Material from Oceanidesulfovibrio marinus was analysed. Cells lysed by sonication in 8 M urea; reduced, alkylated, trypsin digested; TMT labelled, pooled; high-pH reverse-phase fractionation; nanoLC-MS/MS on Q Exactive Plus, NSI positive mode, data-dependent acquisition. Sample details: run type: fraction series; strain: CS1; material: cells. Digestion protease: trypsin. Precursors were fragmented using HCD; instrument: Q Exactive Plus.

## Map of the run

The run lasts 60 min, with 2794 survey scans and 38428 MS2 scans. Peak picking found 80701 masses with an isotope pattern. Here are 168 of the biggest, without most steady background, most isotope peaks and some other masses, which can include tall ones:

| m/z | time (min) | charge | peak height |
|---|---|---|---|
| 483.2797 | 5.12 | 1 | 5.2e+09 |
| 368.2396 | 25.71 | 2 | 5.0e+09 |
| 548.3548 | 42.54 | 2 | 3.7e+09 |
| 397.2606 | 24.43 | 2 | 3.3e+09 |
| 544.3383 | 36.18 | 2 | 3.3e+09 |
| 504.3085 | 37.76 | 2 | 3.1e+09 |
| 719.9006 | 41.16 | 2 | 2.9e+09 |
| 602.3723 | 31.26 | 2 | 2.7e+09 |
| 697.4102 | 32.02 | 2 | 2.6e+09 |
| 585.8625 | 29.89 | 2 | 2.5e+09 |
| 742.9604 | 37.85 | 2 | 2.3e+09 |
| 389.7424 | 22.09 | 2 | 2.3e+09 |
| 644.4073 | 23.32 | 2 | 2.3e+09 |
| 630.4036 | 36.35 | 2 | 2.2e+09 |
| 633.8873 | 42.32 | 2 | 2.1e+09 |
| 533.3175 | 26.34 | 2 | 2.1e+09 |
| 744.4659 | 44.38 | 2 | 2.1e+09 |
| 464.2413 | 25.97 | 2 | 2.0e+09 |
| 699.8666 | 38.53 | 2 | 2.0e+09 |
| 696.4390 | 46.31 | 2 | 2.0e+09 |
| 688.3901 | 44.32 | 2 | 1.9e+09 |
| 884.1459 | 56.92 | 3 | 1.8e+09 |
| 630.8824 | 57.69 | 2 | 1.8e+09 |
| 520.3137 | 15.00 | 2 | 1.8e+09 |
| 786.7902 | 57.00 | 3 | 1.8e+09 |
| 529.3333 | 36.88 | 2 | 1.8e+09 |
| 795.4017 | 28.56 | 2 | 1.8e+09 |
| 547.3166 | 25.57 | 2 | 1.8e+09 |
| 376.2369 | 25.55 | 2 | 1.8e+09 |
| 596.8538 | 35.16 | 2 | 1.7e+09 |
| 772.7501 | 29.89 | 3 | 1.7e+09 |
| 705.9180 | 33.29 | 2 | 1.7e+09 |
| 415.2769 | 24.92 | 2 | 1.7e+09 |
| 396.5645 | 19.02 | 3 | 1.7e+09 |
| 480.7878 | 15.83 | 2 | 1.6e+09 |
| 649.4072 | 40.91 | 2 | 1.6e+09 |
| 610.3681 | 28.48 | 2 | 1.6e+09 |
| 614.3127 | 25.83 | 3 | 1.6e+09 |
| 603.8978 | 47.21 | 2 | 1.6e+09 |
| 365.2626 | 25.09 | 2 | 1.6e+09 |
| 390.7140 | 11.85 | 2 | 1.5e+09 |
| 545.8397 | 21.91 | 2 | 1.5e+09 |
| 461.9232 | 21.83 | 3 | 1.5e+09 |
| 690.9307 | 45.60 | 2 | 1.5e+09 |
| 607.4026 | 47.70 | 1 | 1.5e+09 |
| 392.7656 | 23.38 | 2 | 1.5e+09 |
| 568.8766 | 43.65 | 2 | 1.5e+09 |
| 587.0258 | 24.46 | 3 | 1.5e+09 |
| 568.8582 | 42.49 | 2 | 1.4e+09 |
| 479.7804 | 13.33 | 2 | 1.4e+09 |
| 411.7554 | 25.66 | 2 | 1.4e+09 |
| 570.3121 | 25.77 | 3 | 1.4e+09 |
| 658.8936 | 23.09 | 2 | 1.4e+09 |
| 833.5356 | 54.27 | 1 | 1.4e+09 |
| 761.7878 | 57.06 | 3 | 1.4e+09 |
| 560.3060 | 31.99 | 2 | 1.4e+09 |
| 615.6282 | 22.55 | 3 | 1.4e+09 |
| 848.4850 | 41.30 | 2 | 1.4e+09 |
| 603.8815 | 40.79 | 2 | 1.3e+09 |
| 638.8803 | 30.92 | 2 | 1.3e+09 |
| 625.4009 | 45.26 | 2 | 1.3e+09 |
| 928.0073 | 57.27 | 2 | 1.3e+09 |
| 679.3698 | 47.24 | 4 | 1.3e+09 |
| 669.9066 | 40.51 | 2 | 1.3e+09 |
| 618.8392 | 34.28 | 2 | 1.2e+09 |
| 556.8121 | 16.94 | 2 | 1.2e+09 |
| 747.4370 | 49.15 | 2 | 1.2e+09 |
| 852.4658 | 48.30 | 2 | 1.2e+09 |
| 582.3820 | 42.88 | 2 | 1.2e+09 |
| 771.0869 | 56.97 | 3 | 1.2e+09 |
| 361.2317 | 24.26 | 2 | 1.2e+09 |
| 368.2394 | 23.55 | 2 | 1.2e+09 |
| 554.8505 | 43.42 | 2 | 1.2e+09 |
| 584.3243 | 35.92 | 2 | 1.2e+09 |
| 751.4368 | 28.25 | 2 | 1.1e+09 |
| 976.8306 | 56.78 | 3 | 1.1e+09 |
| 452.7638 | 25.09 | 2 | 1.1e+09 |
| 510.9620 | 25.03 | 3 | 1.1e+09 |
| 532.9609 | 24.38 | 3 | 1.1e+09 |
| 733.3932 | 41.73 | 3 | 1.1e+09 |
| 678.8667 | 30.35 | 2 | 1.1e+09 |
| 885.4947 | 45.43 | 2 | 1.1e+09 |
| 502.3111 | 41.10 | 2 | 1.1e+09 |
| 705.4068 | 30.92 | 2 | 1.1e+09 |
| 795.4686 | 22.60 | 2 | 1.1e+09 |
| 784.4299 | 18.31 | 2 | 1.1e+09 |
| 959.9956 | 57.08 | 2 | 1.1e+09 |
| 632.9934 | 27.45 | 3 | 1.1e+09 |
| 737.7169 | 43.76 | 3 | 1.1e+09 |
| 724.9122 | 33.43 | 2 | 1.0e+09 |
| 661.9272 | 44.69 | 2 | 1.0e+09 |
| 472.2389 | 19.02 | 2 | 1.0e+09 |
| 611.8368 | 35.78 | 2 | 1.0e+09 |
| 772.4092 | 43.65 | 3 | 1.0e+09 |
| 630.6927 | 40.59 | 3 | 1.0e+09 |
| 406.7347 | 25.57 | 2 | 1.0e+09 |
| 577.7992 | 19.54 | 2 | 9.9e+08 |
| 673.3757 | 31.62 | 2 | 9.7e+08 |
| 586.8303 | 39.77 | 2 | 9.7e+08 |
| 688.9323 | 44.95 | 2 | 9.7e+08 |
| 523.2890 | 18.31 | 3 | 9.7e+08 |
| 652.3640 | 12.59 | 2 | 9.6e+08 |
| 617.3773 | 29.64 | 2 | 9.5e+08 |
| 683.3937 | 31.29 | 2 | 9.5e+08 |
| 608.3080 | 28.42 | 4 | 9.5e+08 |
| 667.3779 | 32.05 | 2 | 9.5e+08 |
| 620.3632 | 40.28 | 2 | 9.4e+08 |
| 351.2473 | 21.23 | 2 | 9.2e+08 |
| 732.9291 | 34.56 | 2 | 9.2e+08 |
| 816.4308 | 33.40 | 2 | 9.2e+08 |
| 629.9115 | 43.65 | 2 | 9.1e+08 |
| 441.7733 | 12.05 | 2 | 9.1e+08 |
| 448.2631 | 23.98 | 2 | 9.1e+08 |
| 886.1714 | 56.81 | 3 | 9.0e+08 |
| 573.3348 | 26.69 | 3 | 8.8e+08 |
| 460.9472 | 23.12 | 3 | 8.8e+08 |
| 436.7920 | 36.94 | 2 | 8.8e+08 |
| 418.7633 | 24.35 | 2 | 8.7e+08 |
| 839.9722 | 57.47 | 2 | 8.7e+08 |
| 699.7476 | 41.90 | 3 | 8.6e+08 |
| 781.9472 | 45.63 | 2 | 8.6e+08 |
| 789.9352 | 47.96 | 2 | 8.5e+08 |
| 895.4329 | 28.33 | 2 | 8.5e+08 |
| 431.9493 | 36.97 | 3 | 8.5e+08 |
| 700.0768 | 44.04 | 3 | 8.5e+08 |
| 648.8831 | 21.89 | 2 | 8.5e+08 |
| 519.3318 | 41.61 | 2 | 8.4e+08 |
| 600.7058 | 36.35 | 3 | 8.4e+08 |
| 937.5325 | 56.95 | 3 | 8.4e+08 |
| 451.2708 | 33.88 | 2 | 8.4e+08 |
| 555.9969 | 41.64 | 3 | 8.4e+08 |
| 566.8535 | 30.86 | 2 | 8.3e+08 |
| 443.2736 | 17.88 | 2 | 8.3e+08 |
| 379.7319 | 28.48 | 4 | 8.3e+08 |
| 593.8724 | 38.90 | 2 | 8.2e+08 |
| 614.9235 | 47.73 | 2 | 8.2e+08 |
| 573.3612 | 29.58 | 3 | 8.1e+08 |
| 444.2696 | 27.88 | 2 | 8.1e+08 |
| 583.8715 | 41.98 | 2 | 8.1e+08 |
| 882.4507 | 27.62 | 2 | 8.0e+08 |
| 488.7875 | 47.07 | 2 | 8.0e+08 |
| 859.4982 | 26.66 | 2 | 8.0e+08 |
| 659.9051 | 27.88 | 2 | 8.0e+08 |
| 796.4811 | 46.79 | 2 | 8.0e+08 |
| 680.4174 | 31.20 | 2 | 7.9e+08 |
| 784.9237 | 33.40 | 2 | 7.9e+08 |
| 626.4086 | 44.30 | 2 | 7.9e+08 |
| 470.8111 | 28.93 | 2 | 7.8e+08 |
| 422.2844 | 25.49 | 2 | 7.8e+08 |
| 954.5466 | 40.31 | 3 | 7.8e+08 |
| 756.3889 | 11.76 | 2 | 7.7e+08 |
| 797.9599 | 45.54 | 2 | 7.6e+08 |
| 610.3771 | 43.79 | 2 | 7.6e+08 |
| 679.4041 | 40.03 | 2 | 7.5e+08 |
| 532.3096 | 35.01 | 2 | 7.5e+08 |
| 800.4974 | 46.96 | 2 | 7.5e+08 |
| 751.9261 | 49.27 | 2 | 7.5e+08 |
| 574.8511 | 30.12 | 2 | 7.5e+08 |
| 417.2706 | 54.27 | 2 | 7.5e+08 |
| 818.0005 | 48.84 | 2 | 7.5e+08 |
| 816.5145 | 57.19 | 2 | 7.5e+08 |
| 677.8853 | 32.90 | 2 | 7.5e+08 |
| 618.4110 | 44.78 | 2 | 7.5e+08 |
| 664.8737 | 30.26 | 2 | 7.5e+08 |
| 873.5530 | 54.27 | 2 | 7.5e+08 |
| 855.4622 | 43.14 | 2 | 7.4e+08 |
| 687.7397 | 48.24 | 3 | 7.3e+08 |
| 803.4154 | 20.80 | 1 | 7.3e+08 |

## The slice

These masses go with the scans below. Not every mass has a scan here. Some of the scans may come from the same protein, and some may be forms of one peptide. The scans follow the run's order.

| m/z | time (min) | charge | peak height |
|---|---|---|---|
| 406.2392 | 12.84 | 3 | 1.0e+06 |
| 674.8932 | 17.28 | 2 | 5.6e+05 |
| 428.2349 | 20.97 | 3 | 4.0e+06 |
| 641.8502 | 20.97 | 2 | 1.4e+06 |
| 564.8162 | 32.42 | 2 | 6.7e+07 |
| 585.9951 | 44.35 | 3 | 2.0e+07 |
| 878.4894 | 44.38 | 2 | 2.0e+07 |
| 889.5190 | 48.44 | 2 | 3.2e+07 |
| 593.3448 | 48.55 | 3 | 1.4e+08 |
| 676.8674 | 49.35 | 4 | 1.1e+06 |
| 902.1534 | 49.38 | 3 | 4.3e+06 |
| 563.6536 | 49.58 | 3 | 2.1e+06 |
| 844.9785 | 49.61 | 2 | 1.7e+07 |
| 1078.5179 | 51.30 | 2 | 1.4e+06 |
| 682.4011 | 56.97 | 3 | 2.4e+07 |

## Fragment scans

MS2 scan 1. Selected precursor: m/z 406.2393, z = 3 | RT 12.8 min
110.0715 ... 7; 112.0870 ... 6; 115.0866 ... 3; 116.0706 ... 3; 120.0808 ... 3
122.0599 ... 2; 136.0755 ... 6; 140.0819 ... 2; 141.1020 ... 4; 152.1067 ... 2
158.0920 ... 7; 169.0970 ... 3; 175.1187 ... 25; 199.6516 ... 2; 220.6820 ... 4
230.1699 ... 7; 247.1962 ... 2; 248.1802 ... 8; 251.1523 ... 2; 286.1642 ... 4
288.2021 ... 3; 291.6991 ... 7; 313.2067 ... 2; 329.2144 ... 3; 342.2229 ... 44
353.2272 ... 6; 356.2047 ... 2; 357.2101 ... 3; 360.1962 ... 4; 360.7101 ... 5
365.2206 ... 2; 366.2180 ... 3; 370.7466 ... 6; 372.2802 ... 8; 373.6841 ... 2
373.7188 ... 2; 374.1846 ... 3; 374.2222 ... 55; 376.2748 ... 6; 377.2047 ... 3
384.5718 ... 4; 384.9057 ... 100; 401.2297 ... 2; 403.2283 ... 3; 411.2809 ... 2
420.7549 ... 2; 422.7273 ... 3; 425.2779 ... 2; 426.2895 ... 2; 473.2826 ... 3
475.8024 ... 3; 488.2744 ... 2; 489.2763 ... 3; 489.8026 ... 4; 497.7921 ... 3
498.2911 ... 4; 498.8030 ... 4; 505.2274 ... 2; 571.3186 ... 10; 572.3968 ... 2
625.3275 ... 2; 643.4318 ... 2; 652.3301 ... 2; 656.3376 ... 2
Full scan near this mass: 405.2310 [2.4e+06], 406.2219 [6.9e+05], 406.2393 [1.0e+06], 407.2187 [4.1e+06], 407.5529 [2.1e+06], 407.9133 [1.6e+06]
Match: [TMT6plex]-M[Oxidation]IRPAVER, probable, 90%
Protein: Type IV pilus assembly protein PilM (DQK91_13395, A0A6P1ZGK6)
Explained peaks: 112.09: Imm-R-NH3, 158.09: y1-NH3, 175.12: y1, 230.17: tag ion, 286.16: y5^2, 377.20: b1, 384.91: precursor-CH4SO^3, 403.23: y3, 420.75: y7^2, 426.29: b2-CH4SO, 571.32: y5

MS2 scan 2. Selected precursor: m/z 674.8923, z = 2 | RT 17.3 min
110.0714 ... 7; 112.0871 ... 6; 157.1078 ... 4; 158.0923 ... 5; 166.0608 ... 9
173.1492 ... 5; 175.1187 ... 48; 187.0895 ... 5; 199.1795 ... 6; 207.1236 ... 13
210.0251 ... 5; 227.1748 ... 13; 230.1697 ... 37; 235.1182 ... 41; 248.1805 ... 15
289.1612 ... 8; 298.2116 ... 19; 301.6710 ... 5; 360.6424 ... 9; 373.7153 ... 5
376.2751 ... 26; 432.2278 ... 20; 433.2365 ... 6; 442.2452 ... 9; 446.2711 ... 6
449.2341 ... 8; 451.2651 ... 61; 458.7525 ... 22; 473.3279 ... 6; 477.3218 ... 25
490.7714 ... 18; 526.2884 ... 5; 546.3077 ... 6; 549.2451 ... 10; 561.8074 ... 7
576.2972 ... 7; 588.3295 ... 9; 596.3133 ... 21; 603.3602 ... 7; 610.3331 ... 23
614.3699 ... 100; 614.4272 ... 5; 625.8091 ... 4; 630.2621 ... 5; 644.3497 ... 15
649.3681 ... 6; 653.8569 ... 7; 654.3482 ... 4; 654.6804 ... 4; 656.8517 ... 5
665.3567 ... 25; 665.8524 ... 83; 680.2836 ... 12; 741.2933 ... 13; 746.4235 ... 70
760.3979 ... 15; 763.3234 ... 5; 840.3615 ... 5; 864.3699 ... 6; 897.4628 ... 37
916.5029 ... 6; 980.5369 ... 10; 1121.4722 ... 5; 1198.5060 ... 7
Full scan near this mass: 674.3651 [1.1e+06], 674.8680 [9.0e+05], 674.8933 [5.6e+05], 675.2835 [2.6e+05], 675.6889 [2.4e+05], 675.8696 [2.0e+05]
Match: LLAAPHPGTDK[TMT6plex], confident, 98%
Protein: Aminodeoxychorismate lyase (E8L03_08820, A0ABX6NFM4)
Explained peaks: 110.07: Imm-H, 199.18: a2, 227.17: b2, 230.17: tag ion, 298.21: b3, 373.72: y5^2, 376.28: y1, 433.24: y6-H2O^2, 442.25: y6^2, 490.77: y7^2, 526.29: y8^2, 561.81: y9^2, 603.36: b6, 649.37: y4, 746.42: y5, 980.54: y7

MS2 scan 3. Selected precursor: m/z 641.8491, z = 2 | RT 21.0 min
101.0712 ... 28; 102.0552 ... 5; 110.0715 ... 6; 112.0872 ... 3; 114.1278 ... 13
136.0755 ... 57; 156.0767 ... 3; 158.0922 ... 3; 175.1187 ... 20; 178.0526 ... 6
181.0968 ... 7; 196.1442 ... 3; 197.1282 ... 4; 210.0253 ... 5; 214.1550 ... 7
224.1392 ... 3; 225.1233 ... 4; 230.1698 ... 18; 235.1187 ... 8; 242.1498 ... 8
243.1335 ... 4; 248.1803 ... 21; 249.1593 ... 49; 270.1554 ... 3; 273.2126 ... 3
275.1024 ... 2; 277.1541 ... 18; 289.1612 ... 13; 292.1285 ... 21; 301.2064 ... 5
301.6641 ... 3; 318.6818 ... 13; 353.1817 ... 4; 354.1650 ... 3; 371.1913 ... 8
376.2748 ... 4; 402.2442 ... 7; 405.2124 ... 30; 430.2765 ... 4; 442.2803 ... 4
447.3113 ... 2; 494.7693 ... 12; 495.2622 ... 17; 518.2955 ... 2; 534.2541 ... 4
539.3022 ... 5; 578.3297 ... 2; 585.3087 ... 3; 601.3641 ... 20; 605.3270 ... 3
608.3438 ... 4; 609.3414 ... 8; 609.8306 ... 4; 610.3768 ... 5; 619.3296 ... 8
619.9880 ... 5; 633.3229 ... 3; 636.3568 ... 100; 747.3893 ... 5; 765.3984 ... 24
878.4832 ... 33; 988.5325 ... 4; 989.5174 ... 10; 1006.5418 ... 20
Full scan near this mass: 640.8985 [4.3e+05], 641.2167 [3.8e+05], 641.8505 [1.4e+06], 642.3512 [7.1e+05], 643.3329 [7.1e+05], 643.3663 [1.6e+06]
Match: LYQLEPHINR, confident, 99%
Protein: Aminodeoxychorismate lyase (E8L03_08820, A0ABX6NFM4)
Explained peaks: 101.07: Imm-Q, 102.06: Imm-E, 110.07: Imm-H, 112.09: Imm-R-NH3, 136.08: Imm-Y, 158.09: y1-NH3, 175.12: y1, 214.16: int QL-CO, 225.12: int LE-H2O, 235.12: int PH, 242.15: int QL, 243.13: int LE, 249.16: a2, 277.15: b2, 289.16: y2, 292.13: int YQ, 318.68: y5^2, 353.18: int QLE-H2O, 371.19: int QLE, 402.24: y3, 405.21: b3, 494.77: y8-H2O^2, 495.26: y8-NH3^2, 518.30: b4, 534.25: int YQLE, 539.30: y4, 585.31: y9^2, 619.33: y5-NH3, 636.36: y5, 747.39: y6-H2O, 765.40: y6, 878.48: y7, 988.53: y8-H2O, 989.52: y8-NH3, 1006.54: y8

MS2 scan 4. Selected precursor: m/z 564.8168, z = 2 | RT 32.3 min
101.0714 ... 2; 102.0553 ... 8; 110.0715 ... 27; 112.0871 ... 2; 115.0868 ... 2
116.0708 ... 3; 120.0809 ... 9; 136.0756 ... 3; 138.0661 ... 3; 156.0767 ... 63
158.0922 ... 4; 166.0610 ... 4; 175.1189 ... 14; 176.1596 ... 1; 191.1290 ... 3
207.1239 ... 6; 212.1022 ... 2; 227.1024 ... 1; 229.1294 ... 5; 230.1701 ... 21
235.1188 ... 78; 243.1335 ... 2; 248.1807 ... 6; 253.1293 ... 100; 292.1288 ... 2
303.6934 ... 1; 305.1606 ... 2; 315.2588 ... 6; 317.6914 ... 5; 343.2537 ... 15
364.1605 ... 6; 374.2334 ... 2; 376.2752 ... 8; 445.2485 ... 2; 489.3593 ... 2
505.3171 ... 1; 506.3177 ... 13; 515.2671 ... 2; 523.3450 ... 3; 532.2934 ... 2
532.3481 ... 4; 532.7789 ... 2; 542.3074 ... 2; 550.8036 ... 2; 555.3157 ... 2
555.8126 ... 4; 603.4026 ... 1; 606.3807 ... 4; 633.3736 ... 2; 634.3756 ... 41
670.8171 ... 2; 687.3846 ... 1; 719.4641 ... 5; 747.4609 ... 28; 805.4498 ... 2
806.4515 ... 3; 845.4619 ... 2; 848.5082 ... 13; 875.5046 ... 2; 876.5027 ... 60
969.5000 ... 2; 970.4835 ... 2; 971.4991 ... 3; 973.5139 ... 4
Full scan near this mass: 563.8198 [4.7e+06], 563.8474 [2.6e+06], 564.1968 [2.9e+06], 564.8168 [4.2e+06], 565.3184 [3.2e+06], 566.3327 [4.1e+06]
Match: [TMT6plex]-LYQLEPH, confident, 99%
Protein: Aminodeoxychorismate lyase (E8L03_08820, A0ABX6NFM4)
Explained peaks: 101.07: Imm-Q, 102.06: Imm-E, 110.07: Imm-H, 136.08: Imm-Y, 138.07: y1-H2O, 156.08: y1, 227.10: int EP, 230.17: tag ion, 235.12: y2-H2O, 243.13: int LE, 253.13: y2, 292.13: int YQ, 315.26: a1, 343.25: b1, 364.16: y3-H2O, 506.32: b2, 555.81: precursor-H2O^2, 606.38: a3, 634.38: b3, 719.46: a4, 747.46: b4, 848.51: a5, 876.50: b5

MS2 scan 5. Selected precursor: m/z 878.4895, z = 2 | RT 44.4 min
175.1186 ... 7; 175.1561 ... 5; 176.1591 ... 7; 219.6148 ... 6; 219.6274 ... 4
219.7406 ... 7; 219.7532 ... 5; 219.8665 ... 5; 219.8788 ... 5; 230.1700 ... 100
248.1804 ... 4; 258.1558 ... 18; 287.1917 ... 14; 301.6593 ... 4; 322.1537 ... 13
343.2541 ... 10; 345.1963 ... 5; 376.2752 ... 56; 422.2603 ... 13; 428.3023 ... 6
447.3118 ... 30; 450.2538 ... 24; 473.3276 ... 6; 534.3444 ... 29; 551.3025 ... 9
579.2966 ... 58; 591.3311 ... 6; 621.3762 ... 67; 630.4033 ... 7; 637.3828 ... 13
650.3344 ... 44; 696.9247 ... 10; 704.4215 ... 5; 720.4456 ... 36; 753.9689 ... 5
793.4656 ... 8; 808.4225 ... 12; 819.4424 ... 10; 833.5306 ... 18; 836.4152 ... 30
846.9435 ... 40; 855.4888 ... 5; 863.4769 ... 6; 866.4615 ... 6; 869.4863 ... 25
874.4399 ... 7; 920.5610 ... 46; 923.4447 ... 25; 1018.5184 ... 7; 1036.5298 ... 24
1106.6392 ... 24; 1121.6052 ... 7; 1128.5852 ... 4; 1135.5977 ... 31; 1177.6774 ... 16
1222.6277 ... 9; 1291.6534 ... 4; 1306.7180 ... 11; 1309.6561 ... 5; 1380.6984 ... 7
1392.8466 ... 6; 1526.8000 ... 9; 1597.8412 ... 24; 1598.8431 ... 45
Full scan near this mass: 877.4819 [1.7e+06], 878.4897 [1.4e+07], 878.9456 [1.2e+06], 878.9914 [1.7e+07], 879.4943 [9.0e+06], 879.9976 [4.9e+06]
Match: [TMT6plex]-GYEAWSLVSSAK[TMT6plex], confident, 99%
Protein: Type IV pilus assembly protein PilM (DQK91_13395, A0A6P1ZGK6)
Explained peaks: 230.17: tag ion, 287.19: b1, 376.28: y1, 422.26: a2, 447.31: y2, 450.25: b2, 534.34: y3, 551.30: a3, 579.30: b3, 621.38: y4, 650.33: b4, 720.45: y5, 808.42: a5, 833.53: y6, 836.42: b5, 869.49: precursor-H2O^2, 920.56: y7, 923.44: b6, 1018.52: b7-H2O, 1036.53: b7, 1106.64: y8, 1135.60: b8, 1177.68: y9, 1222.63: b9, 1291.65: b10-H2O, 1306.72: y10, 1309.66: b10, 1380.70: b11

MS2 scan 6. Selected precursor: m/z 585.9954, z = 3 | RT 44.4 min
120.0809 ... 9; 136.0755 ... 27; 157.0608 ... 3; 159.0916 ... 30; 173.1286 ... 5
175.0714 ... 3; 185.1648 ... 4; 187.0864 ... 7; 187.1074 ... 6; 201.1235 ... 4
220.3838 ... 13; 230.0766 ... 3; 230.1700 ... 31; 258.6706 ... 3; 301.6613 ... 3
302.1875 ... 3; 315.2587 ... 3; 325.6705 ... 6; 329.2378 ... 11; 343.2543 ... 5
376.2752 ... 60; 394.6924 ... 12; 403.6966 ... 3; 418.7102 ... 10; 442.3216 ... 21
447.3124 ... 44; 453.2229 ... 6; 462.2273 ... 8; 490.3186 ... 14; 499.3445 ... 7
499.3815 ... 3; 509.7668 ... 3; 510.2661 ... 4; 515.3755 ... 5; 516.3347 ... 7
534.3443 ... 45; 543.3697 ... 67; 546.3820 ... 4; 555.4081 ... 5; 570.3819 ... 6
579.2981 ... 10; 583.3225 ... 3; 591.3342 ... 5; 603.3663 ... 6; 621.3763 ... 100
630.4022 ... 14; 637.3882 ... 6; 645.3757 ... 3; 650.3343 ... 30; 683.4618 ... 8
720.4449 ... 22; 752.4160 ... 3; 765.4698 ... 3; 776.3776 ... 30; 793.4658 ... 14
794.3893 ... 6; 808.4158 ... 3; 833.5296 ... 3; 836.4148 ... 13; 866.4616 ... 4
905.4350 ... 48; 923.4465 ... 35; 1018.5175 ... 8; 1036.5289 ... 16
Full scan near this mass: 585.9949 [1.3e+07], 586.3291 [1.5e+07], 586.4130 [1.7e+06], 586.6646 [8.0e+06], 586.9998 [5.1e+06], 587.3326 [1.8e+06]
Same neutral mass as scan 5, in a different charge state and at about the same time. Shared peaks include that scan's b6, b7, y1, y2, y3, y4, y5 and y6.
Match: [TMT6plex]-GYEAWSLVSSAK[TMT6plex], confident, 99%
Protein: Type IV pilus assembly protein PilM (DQK91_13395, A0A6P1ZGK6)
Explained peaks: 136.08: Imm-Y, 157.06: int SS-H2O, 159.09: Imm-W, 173.13: int SL-CO, 175.07: int SS, 187.11: int VS, 201.12: int SL, 230.17: tag ion, 258.67: y3-H2O^2, 302.19: y4-H2O^2, 376.28: y1, 447.31: y2, 516.33: y3-H2O, 534.34: y3, 579.30: b3, 603.37: y4-H2O, 621.38: y4, 650.33: b4, 720.44: y5, 808.42: a5, 833.53: y6, 836.41: b5, 905.44: b6-H2O, 923.45: b6, 1018.52: b7-H2O, 1036.53: b7

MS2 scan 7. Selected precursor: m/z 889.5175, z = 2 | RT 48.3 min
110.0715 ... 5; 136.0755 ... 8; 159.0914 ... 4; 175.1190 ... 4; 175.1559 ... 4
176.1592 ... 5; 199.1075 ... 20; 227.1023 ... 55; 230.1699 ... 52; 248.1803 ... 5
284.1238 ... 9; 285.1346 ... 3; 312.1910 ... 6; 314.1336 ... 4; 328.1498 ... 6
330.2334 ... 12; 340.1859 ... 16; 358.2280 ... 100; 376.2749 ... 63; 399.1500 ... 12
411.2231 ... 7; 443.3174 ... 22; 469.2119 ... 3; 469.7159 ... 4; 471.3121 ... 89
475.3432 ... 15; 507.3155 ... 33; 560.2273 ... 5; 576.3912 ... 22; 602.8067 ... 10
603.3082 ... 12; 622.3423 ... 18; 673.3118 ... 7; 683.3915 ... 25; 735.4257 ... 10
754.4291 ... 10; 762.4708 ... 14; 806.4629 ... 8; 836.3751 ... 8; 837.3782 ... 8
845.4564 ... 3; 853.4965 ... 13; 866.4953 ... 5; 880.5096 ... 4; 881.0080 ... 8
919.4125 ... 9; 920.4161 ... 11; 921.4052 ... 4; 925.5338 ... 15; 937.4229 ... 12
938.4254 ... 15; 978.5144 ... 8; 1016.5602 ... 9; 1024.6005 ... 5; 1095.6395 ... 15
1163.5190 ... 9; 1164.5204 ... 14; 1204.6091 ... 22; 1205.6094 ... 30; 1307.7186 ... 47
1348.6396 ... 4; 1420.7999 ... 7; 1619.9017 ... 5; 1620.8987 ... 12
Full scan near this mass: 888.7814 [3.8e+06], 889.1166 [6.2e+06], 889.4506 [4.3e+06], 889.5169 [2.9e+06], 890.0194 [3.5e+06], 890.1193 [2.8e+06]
Match: [TMT6plex]-QIPDAVYWTVK[TMT6plex], confident, 99%
Protein: Type IV pilus assembly protein PilM (DQK91_13395, A0A6P1ZGK6)
Explained peaks: 136.08: Imm-Y, 159.09: Imm-W, 230.17: tag ion, 284.12: int PDA, 330.23: a1, 358.23: b1, 376.27: y1, 443.32: a2, 471.31: b2, 475.34: y2, 576.39: y3, 683.39: b4, 754.43: b5, 762.47: y4, 853.50: b6, 880.51: precursor-H2O^2, 881.01: precursor-NH3^2, 925.53: y5, 1016.56: b7, 1024.60: y6, 1095.64: y7, 1307.72: y9, 1420.80: y10

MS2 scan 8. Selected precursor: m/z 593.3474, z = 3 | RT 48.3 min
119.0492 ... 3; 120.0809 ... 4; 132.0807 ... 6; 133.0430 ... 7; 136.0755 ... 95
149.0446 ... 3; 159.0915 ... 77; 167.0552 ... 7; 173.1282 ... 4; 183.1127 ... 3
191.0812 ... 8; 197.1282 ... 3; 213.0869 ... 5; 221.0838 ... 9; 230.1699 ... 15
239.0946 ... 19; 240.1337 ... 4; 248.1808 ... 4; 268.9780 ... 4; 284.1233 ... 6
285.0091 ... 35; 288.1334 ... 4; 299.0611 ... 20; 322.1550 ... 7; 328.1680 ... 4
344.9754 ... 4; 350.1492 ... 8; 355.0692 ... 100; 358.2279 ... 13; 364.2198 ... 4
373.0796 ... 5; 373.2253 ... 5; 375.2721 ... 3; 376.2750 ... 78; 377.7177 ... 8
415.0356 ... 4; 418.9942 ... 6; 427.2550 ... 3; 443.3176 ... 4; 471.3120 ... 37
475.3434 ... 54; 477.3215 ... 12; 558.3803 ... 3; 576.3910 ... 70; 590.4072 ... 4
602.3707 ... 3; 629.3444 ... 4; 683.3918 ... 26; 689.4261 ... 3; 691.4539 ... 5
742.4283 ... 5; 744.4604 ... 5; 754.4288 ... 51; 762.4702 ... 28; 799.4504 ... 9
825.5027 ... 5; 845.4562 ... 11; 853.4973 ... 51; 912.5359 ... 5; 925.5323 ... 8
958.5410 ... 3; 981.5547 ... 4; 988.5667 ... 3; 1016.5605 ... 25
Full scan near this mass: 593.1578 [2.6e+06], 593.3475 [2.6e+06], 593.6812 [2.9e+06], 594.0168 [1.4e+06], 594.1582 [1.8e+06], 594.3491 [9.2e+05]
Same neutral mass as scan 7, in a different charge state and at about the same time. Recurring here: that scan's b5, b6, b7, y1, y2, y3, y4 and y5.
Match: [TMT6plex]-QIPDAVYWTVK[TMT6plex], confident, 99%
Protein: Type IV pilus assembly protein PilM (DQK91_13395, A0A6P1ZGK6)
Explained peaks: 136.08: Imm-Y, 159.09: Imm-W, 213.09: int PD, 230.17: tag ion, 284.12: int PDA, 288.13: int WT, 322.16: int YW-CO, 350.15: int YW, 358.23: b1, 373.23: y4-NH3^2, 376.28: y1, 443.32: a2, 471.31: b2, 475.34: y2, 558.38: y3-H2O, 576.39: y3, 683.39: b4, 744.46: y4-H2O, 754.43: b5, 762.47: y4, 825.50: a6, 853.50: b6, 925.53: y5, 988.57: a7, 1016.56: b7

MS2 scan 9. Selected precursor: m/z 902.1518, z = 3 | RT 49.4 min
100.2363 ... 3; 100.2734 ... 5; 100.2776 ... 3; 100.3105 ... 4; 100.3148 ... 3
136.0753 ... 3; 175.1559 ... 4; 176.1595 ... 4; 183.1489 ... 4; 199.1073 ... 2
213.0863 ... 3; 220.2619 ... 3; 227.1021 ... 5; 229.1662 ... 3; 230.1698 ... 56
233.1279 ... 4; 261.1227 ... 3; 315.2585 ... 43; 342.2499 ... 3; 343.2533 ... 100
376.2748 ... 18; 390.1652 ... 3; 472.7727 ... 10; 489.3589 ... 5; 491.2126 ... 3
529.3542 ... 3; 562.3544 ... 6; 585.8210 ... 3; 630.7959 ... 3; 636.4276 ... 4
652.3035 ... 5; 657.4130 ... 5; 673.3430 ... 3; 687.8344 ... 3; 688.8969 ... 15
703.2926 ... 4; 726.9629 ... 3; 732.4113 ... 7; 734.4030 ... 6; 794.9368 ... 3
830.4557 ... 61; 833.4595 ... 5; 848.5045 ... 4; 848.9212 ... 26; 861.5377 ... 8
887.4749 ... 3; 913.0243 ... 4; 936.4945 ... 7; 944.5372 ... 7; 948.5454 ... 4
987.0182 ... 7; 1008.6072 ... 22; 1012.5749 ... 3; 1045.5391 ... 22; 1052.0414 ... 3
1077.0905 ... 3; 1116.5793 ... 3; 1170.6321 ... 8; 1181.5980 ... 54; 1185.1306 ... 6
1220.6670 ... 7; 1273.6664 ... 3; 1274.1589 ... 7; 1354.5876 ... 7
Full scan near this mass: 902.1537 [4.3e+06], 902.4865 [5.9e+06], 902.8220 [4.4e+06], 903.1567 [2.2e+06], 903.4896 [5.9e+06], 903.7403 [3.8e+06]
Match: [TMT6plex]-IPYETPDAPDRPDFPQFLK[TMT6plex], confident, 99%
Protein: Type IV pilus assembly protein PilM (DQK91_13395, A0A6P1ZGK6)
Explained peaks: 136.08: Imm-Y, 199.11: int TP, 213.09: int PD, 230.17: tag ion, 233.13: int PY-CO, 261.12: int PY, 315.26: a1, 343.25: b1, 376.27: y1, 390.17: int PYE, 489.36: y2, 491.21: int PYET, 636.43: y3, 652.30: int PDAPDR, 688.90: y9^2, 703.29: int PYETPD, 732.41: b4, 794.94: y11^2, 830.46: y12^2, 833.46: b5, 848.92: b13^2, 861.54: y5, 936.49: y14^2, 987.02: y15^2, 1008.61: y6, 1045.54: b7, 1116.58: b8, 1181.60: y18^2

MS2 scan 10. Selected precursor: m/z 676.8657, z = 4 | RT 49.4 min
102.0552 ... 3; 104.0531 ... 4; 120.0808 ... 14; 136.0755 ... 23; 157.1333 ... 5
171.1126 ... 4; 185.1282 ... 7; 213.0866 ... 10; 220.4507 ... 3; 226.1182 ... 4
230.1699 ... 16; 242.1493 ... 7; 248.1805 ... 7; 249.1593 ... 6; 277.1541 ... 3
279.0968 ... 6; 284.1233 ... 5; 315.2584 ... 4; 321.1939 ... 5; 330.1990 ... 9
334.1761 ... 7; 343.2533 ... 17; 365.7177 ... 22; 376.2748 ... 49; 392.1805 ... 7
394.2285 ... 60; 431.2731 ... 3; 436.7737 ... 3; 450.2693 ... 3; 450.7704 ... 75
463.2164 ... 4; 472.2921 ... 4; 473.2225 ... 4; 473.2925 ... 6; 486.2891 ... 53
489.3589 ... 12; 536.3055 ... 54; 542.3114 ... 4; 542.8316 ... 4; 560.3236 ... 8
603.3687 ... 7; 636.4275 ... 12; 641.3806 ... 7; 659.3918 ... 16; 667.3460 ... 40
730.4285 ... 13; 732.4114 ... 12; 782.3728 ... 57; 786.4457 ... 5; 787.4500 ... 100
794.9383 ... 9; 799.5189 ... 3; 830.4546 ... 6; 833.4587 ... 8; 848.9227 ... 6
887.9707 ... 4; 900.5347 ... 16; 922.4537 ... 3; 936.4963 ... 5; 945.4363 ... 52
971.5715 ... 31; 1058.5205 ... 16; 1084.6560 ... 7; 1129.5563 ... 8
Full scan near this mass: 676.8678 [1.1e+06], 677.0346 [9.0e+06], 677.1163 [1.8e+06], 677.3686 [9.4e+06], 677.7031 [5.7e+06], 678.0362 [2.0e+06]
The same neutral mass as scan 9, in a different charge state and at about the same time. Shared peaks include that scan's b5, b13^2, y1, y2, y3, y11^2, y12^2 and y14^2.
Match: [TMT6plex]-IPYETPDAPDRPDFPQFLK[TMT6plex], confident, 99%
Protein: Type IV pilus assembly protein PilM (DQK91_13395, A0A6P1ZGK6)
Explained peaks: 102.06: Imm-E, 120.08: Imm-F, 136.08: Imm-Y, 230.17: tag ion, 315.26: a1, 343.25: b1, 376.27: y1, 431.27: y5^2, 489.36: y2, 603.37: b3, 636.43: y3, 732.41: b4, 794.94: y11^2, 830.45: y12^2, 833.46: b5, 848.92: b13^2, 887.97: y13^2, 922.45: b14^2, 936.50: y14^2

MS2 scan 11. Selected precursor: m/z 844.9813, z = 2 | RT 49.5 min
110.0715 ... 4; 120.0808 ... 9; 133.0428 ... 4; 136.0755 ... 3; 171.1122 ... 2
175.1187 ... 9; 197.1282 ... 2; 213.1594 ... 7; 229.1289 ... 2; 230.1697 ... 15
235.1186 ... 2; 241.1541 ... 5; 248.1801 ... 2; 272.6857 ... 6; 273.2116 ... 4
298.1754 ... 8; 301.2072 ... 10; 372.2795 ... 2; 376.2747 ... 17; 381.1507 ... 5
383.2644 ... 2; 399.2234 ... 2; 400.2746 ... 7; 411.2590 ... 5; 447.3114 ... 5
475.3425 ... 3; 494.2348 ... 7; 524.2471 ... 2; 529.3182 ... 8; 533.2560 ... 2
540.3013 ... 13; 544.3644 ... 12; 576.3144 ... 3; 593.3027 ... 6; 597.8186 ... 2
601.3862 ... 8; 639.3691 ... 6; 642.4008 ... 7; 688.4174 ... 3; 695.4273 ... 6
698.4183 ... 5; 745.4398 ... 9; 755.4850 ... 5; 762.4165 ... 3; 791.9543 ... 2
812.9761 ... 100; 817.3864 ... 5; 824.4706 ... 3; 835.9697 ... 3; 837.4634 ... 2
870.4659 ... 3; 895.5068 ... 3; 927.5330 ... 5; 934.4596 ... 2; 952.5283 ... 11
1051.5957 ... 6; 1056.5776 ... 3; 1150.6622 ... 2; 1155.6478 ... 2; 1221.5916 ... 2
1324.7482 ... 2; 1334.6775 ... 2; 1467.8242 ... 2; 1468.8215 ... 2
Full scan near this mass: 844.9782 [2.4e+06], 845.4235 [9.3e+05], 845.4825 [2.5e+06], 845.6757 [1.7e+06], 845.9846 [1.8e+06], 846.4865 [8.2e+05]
Match: [TMT6plex]-AVELLGDEVM[Oxidation]VLR, confident, 99%
Protein: Aminodeoxychorismate lyase (E8L03_08820, A0ABX6NFM4)
Explained peaks: 175.12: y1, 230.17: tag ion, 273.21: a1, 301.21: b1, 372.28: a2, 400.27: b2, 529.32: b3, 642.40: b4, 698.42: y6-CH4SO, 755.49: b5, 762.42: y6, 812.98: precursor-CH4SO^2, 835.97: precursor-H2O^2, 870.47: y8-CH4SO, 927.53: b7, 934.46: y8, 1056.58: b8, 1155.65: b9, 1324.75: y12-CH4SO

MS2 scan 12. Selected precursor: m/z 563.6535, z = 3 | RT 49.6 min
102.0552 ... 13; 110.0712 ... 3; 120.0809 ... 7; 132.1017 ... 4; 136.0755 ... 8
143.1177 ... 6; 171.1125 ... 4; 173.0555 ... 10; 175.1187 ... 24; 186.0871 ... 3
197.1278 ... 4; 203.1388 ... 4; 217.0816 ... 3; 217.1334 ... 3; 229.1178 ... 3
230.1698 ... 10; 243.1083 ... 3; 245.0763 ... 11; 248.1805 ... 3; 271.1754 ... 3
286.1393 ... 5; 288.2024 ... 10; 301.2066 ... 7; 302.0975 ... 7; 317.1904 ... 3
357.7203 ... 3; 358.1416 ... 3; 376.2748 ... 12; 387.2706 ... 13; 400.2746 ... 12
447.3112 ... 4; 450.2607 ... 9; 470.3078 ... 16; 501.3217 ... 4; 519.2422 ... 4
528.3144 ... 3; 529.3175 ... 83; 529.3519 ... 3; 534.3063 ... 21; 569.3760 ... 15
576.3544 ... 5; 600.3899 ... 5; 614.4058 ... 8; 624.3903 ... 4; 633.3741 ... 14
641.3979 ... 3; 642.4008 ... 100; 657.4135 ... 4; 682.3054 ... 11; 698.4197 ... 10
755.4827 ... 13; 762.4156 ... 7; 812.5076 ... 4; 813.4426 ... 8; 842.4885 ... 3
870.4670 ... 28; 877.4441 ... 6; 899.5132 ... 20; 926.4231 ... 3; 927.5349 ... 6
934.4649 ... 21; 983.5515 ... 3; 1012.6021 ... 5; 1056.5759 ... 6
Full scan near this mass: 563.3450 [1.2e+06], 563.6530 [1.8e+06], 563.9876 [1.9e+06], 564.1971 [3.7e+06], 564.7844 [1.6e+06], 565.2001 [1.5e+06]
Same neutral mass as scan 11, at another charge and at about the same time. Recurring here: that scan's b3, b4, b5, b7, b8, y1, y6 and y8.
Match: [TMT6plex]-AVELLGDEVM[Oxidation]VLR, confident, 99%
Protein: Aminodeoxychorismate lyase (E8L03_08820, A0ABX6NFM4)
Explained peaks: 102.06: Imm-E, 143.12: int LG-CO, 171.11: int LG, 173.06: int GD, 175.12: y1, 217.08: int DE-CO, 229.12: int VE, 230.17: tag ion, 245.08: int DE, 271.18: y2-NH3, 286.14: int LGD, 288.20: y2, 301.21: b1, 302.10: int GDE, 317.19: y5^2, 387.27: y3, 400.27: b2, 470.31: y4-CH4SO, 501.32: a3, 529.32: b3, 534.31: y4, 569.38: y5-CH4SO, 614.41: a4, 624.39: b4-H2O, 633.37: y5, 642.40: b4, 698.42: y6-CH4SO, 755.48: b5, 762.42: y6, 812.51: b6, 813.44: y7-CH4SO, 870.47: y8-CH4SO, 877.44: y7, 927.53: b7, 934.46: y8, 983.55: y9-CH4SO, 1056.58: b8

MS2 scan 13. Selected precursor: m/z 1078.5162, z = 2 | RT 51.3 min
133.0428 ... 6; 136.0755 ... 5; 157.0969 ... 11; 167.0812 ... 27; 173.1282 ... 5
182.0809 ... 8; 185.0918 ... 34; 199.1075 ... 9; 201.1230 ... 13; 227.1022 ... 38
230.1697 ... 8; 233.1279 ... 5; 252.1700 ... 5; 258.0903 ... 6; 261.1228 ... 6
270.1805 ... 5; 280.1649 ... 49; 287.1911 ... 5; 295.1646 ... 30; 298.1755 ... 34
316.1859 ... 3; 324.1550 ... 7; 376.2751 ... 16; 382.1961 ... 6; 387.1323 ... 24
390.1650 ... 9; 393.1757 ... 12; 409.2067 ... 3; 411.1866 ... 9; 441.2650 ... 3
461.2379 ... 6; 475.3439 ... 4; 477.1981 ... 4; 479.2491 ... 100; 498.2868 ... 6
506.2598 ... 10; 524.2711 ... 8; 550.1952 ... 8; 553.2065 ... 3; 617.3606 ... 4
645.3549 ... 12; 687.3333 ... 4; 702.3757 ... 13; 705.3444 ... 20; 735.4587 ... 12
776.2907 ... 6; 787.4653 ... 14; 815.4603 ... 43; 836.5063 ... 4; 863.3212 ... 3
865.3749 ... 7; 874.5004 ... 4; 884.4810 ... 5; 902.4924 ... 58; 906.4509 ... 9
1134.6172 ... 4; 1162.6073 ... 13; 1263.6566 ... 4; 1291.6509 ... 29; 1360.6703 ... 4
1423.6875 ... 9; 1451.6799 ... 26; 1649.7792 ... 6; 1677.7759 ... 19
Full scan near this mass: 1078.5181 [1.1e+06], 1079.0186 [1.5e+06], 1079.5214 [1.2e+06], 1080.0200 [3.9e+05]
Match: [TMT6plex]-GPGGFGISPYEC[Carbamidomethyl]PEPSLY, confident, 99%
Protein: Aminodeoxychorismate lyase (E8L03_08820, A0ABX6NFM4)
Explained peaks: 133.04: Imm-C(cam), 136.08: Imm-Y, 157.10: int SP-CO, 167.08: int SP-H2O, 173.13: int IS-CO, 182.08: y1, 185.09: int SP, 199.11: int PE-CO, 201.12: int IS, 227.10: int PE, 230.17: tag ion, 233.13: int PY-CO, 258.09: int C[Carbamidomethyl]P, 261.12: int PY, 280.16: int ISP-H2O, 287.19: b1, 295.16: y2, 298.18: int ISP, 324.16: int PEP, 382.20: y3, 387.13: int EC[Carbamidomethyl]P, 390.17: int PYE, 411.19: int PEPS, 441.27: b3, 461.24: y4-H2O, 477.20: int SPYE, 479.25: y4, 498.29: b4, 524.27: int PEPSL, 550.20: int PYEC[Carbamidomethyl], 617.36: a5, 645.35: b5, 687.33: y6-H2O, 702.38: b6, 705.34: y6, 776.29: int PYEC[Carbamidomethyl]PE, 787.47: a7, 815.46: b7, 865.37: y7, 874.50: a8, 884.48: b8-H2O, 902.49: b8, 1134.62: a10, 1162.61: b10, 1263.66: a11, 1291.65: b11, 1423.69: a12, 1451.68: b12, 1649.78: a14, 1677.78: b14

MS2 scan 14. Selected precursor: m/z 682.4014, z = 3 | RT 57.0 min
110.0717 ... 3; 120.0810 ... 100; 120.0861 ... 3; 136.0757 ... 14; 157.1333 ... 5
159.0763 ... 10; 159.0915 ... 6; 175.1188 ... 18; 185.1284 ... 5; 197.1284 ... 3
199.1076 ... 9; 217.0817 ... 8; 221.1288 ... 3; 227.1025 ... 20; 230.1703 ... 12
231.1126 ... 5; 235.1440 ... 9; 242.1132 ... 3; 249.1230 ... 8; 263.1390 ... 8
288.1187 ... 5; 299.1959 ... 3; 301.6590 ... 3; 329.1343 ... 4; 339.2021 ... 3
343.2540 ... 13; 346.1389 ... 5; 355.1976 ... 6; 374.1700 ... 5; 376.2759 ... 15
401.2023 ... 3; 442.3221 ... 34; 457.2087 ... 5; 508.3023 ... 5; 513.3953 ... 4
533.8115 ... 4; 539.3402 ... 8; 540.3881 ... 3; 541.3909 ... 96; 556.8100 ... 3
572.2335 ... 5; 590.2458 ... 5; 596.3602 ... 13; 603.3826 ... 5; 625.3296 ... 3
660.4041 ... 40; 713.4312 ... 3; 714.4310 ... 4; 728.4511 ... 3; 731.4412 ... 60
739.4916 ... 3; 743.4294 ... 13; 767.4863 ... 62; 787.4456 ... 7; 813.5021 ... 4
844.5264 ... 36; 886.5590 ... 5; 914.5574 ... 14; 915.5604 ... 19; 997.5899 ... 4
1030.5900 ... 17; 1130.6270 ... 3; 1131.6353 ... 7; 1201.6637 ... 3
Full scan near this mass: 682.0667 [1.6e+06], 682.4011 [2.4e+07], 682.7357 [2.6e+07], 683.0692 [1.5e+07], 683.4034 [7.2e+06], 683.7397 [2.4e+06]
Match: [TMT6plex]-LVVPEFTN[Deamidated]ALAGTTLLR, confident, 99%
Protein: Aminodeoxychorismate lyase (E8L03_08820, A0ABX6NFM4)
Explained peaks: 120.08: Imm-F, 157.13: int AL-CO, 159.08: int GT, 175.12: y1, 185.13: int AL, 197.13: int VP, 199.11: int PE-CO, 217.08: int TN[Deamidated], 221.13: int FT-CO, 227.10: int PE, 230.17: tag ion, 231.11: int FT-H2O, 249.12: int FT, 288.12: int TN[Deamidated]A, 343.25: b1, 374.17: int PEF, 401.20: int TN[Deamidated]AL, 442.32: b2, 513.40: a3, 541.39: b3, 590.25: int PEFTN[Deamidated], 603.38: y5, 660.40: y6, 713.43: y7-H2O, 731.44: y7, 739.49: a5, 767.49: b5, 844.53: y8, 886.56: a6, 914.56: b6, 915.56: y9, 997.59: b7-H2O, 1030.59: y10, 1130.63: b8, 1131.64: y11, 1201.66: b9

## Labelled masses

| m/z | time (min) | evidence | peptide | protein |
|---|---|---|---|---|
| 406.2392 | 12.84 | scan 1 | [TMT6plex]-M[Oxidation]IRPAVER | Type IV pilus assembly protein PilM (A0A6P1ZGK6) |
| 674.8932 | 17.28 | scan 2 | LLAAPHPGTDK[TMT6plex] | Aminodeoxychorismate lyase (A0ABX6NFM4) |
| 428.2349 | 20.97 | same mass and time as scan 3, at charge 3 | LYQLEPHINR | Aminodeoxychorismate lyase (A0ABX6NFM4) |
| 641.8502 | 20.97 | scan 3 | LYQLEPHINR | Aminodeoxychorismate lyase (A0ABX6NFM4) |
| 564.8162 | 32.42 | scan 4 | [TMT6plex]-LYQLEPH | Aminodeoxychorismate lyase (A0ABX6NFM4) |
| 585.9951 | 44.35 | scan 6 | [TMT6plex]-GYEAWSLVSSAK[TMT6plex] | Type IV pilus assembly protein PilM (A0A6P1ZGK6) |
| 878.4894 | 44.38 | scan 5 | [TMT6plex]-GYEAWSLVSSAK[TMT6plex] | Type IV pilus assembly protein PilM (A0A6P1ZGK6) |
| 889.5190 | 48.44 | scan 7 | [TMT6plex]-QIPDAVYWTVK[TMT6plex] | Type IV pilus assembly protein PilM (A0A6P1ZGK6) |
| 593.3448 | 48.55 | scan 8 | [TMT6plex]-QIPDAVYWTVK[TMT6plex] | Type IV pilus assembly protein PilM (A0A6P1ZGK6) |
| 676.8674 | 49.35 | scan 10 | [TMT6plex]-IPYETPDAPDRPDFPQFLK[TMT6plex] | Type IV pilus assembly protein PilM (A0A6P1ZGK6) |
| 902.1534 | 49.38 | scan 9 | [TMT6plex]-IPYETPDAPDRPDFPQFLK[TMT6plex] | Type IV pilus assembly protein PilM (A0A6P1ZGK6) |
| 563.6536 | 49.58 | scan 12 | [TMT6plex]-AVELLGDEVM[Oxidation]VLR | Aminodeoxychorismate lyase (A0ABX6NFM4) |
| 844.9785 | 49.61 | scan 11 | [TMT6plex]-AVELLGDEVM[Oxidation]VLR | Aminodeoxychorismate lyase (A0ABX6NFM4) |
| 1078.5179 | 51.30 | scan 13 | [TMT6plex]-GPGGFGISPYEC[Carbamidomethyl]PEPSLY | Aminodeoxychorismate lyase (A0ABX6NFM4) |
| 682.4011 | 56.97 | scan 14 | [TMT6plex]-LVVPEFTN[Deamidated]ALAGTTLLR | Aminodeoxychorismate lyase (A0ABX6NFM4) |

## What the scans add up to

- Scans 1, 5, 6, 7, 8, 9 and 10: 4 peptides of Type IV pilus assembly protein PilM (DQK91_13395, A0A6P1ZGK6). These scans cover residues 96-114, 126-137, 152-162 and 346-353 of its 649 residues.
- Scans 2, 3, 4, 11, 12, 13 and 14: 6 peptides of Aminodeoxychorismate lyase (E8L03_08820, A0ABX6NFM4). These scans cover residues 15-25, 70-79, 123-140 and 224-253 of its 316 residues.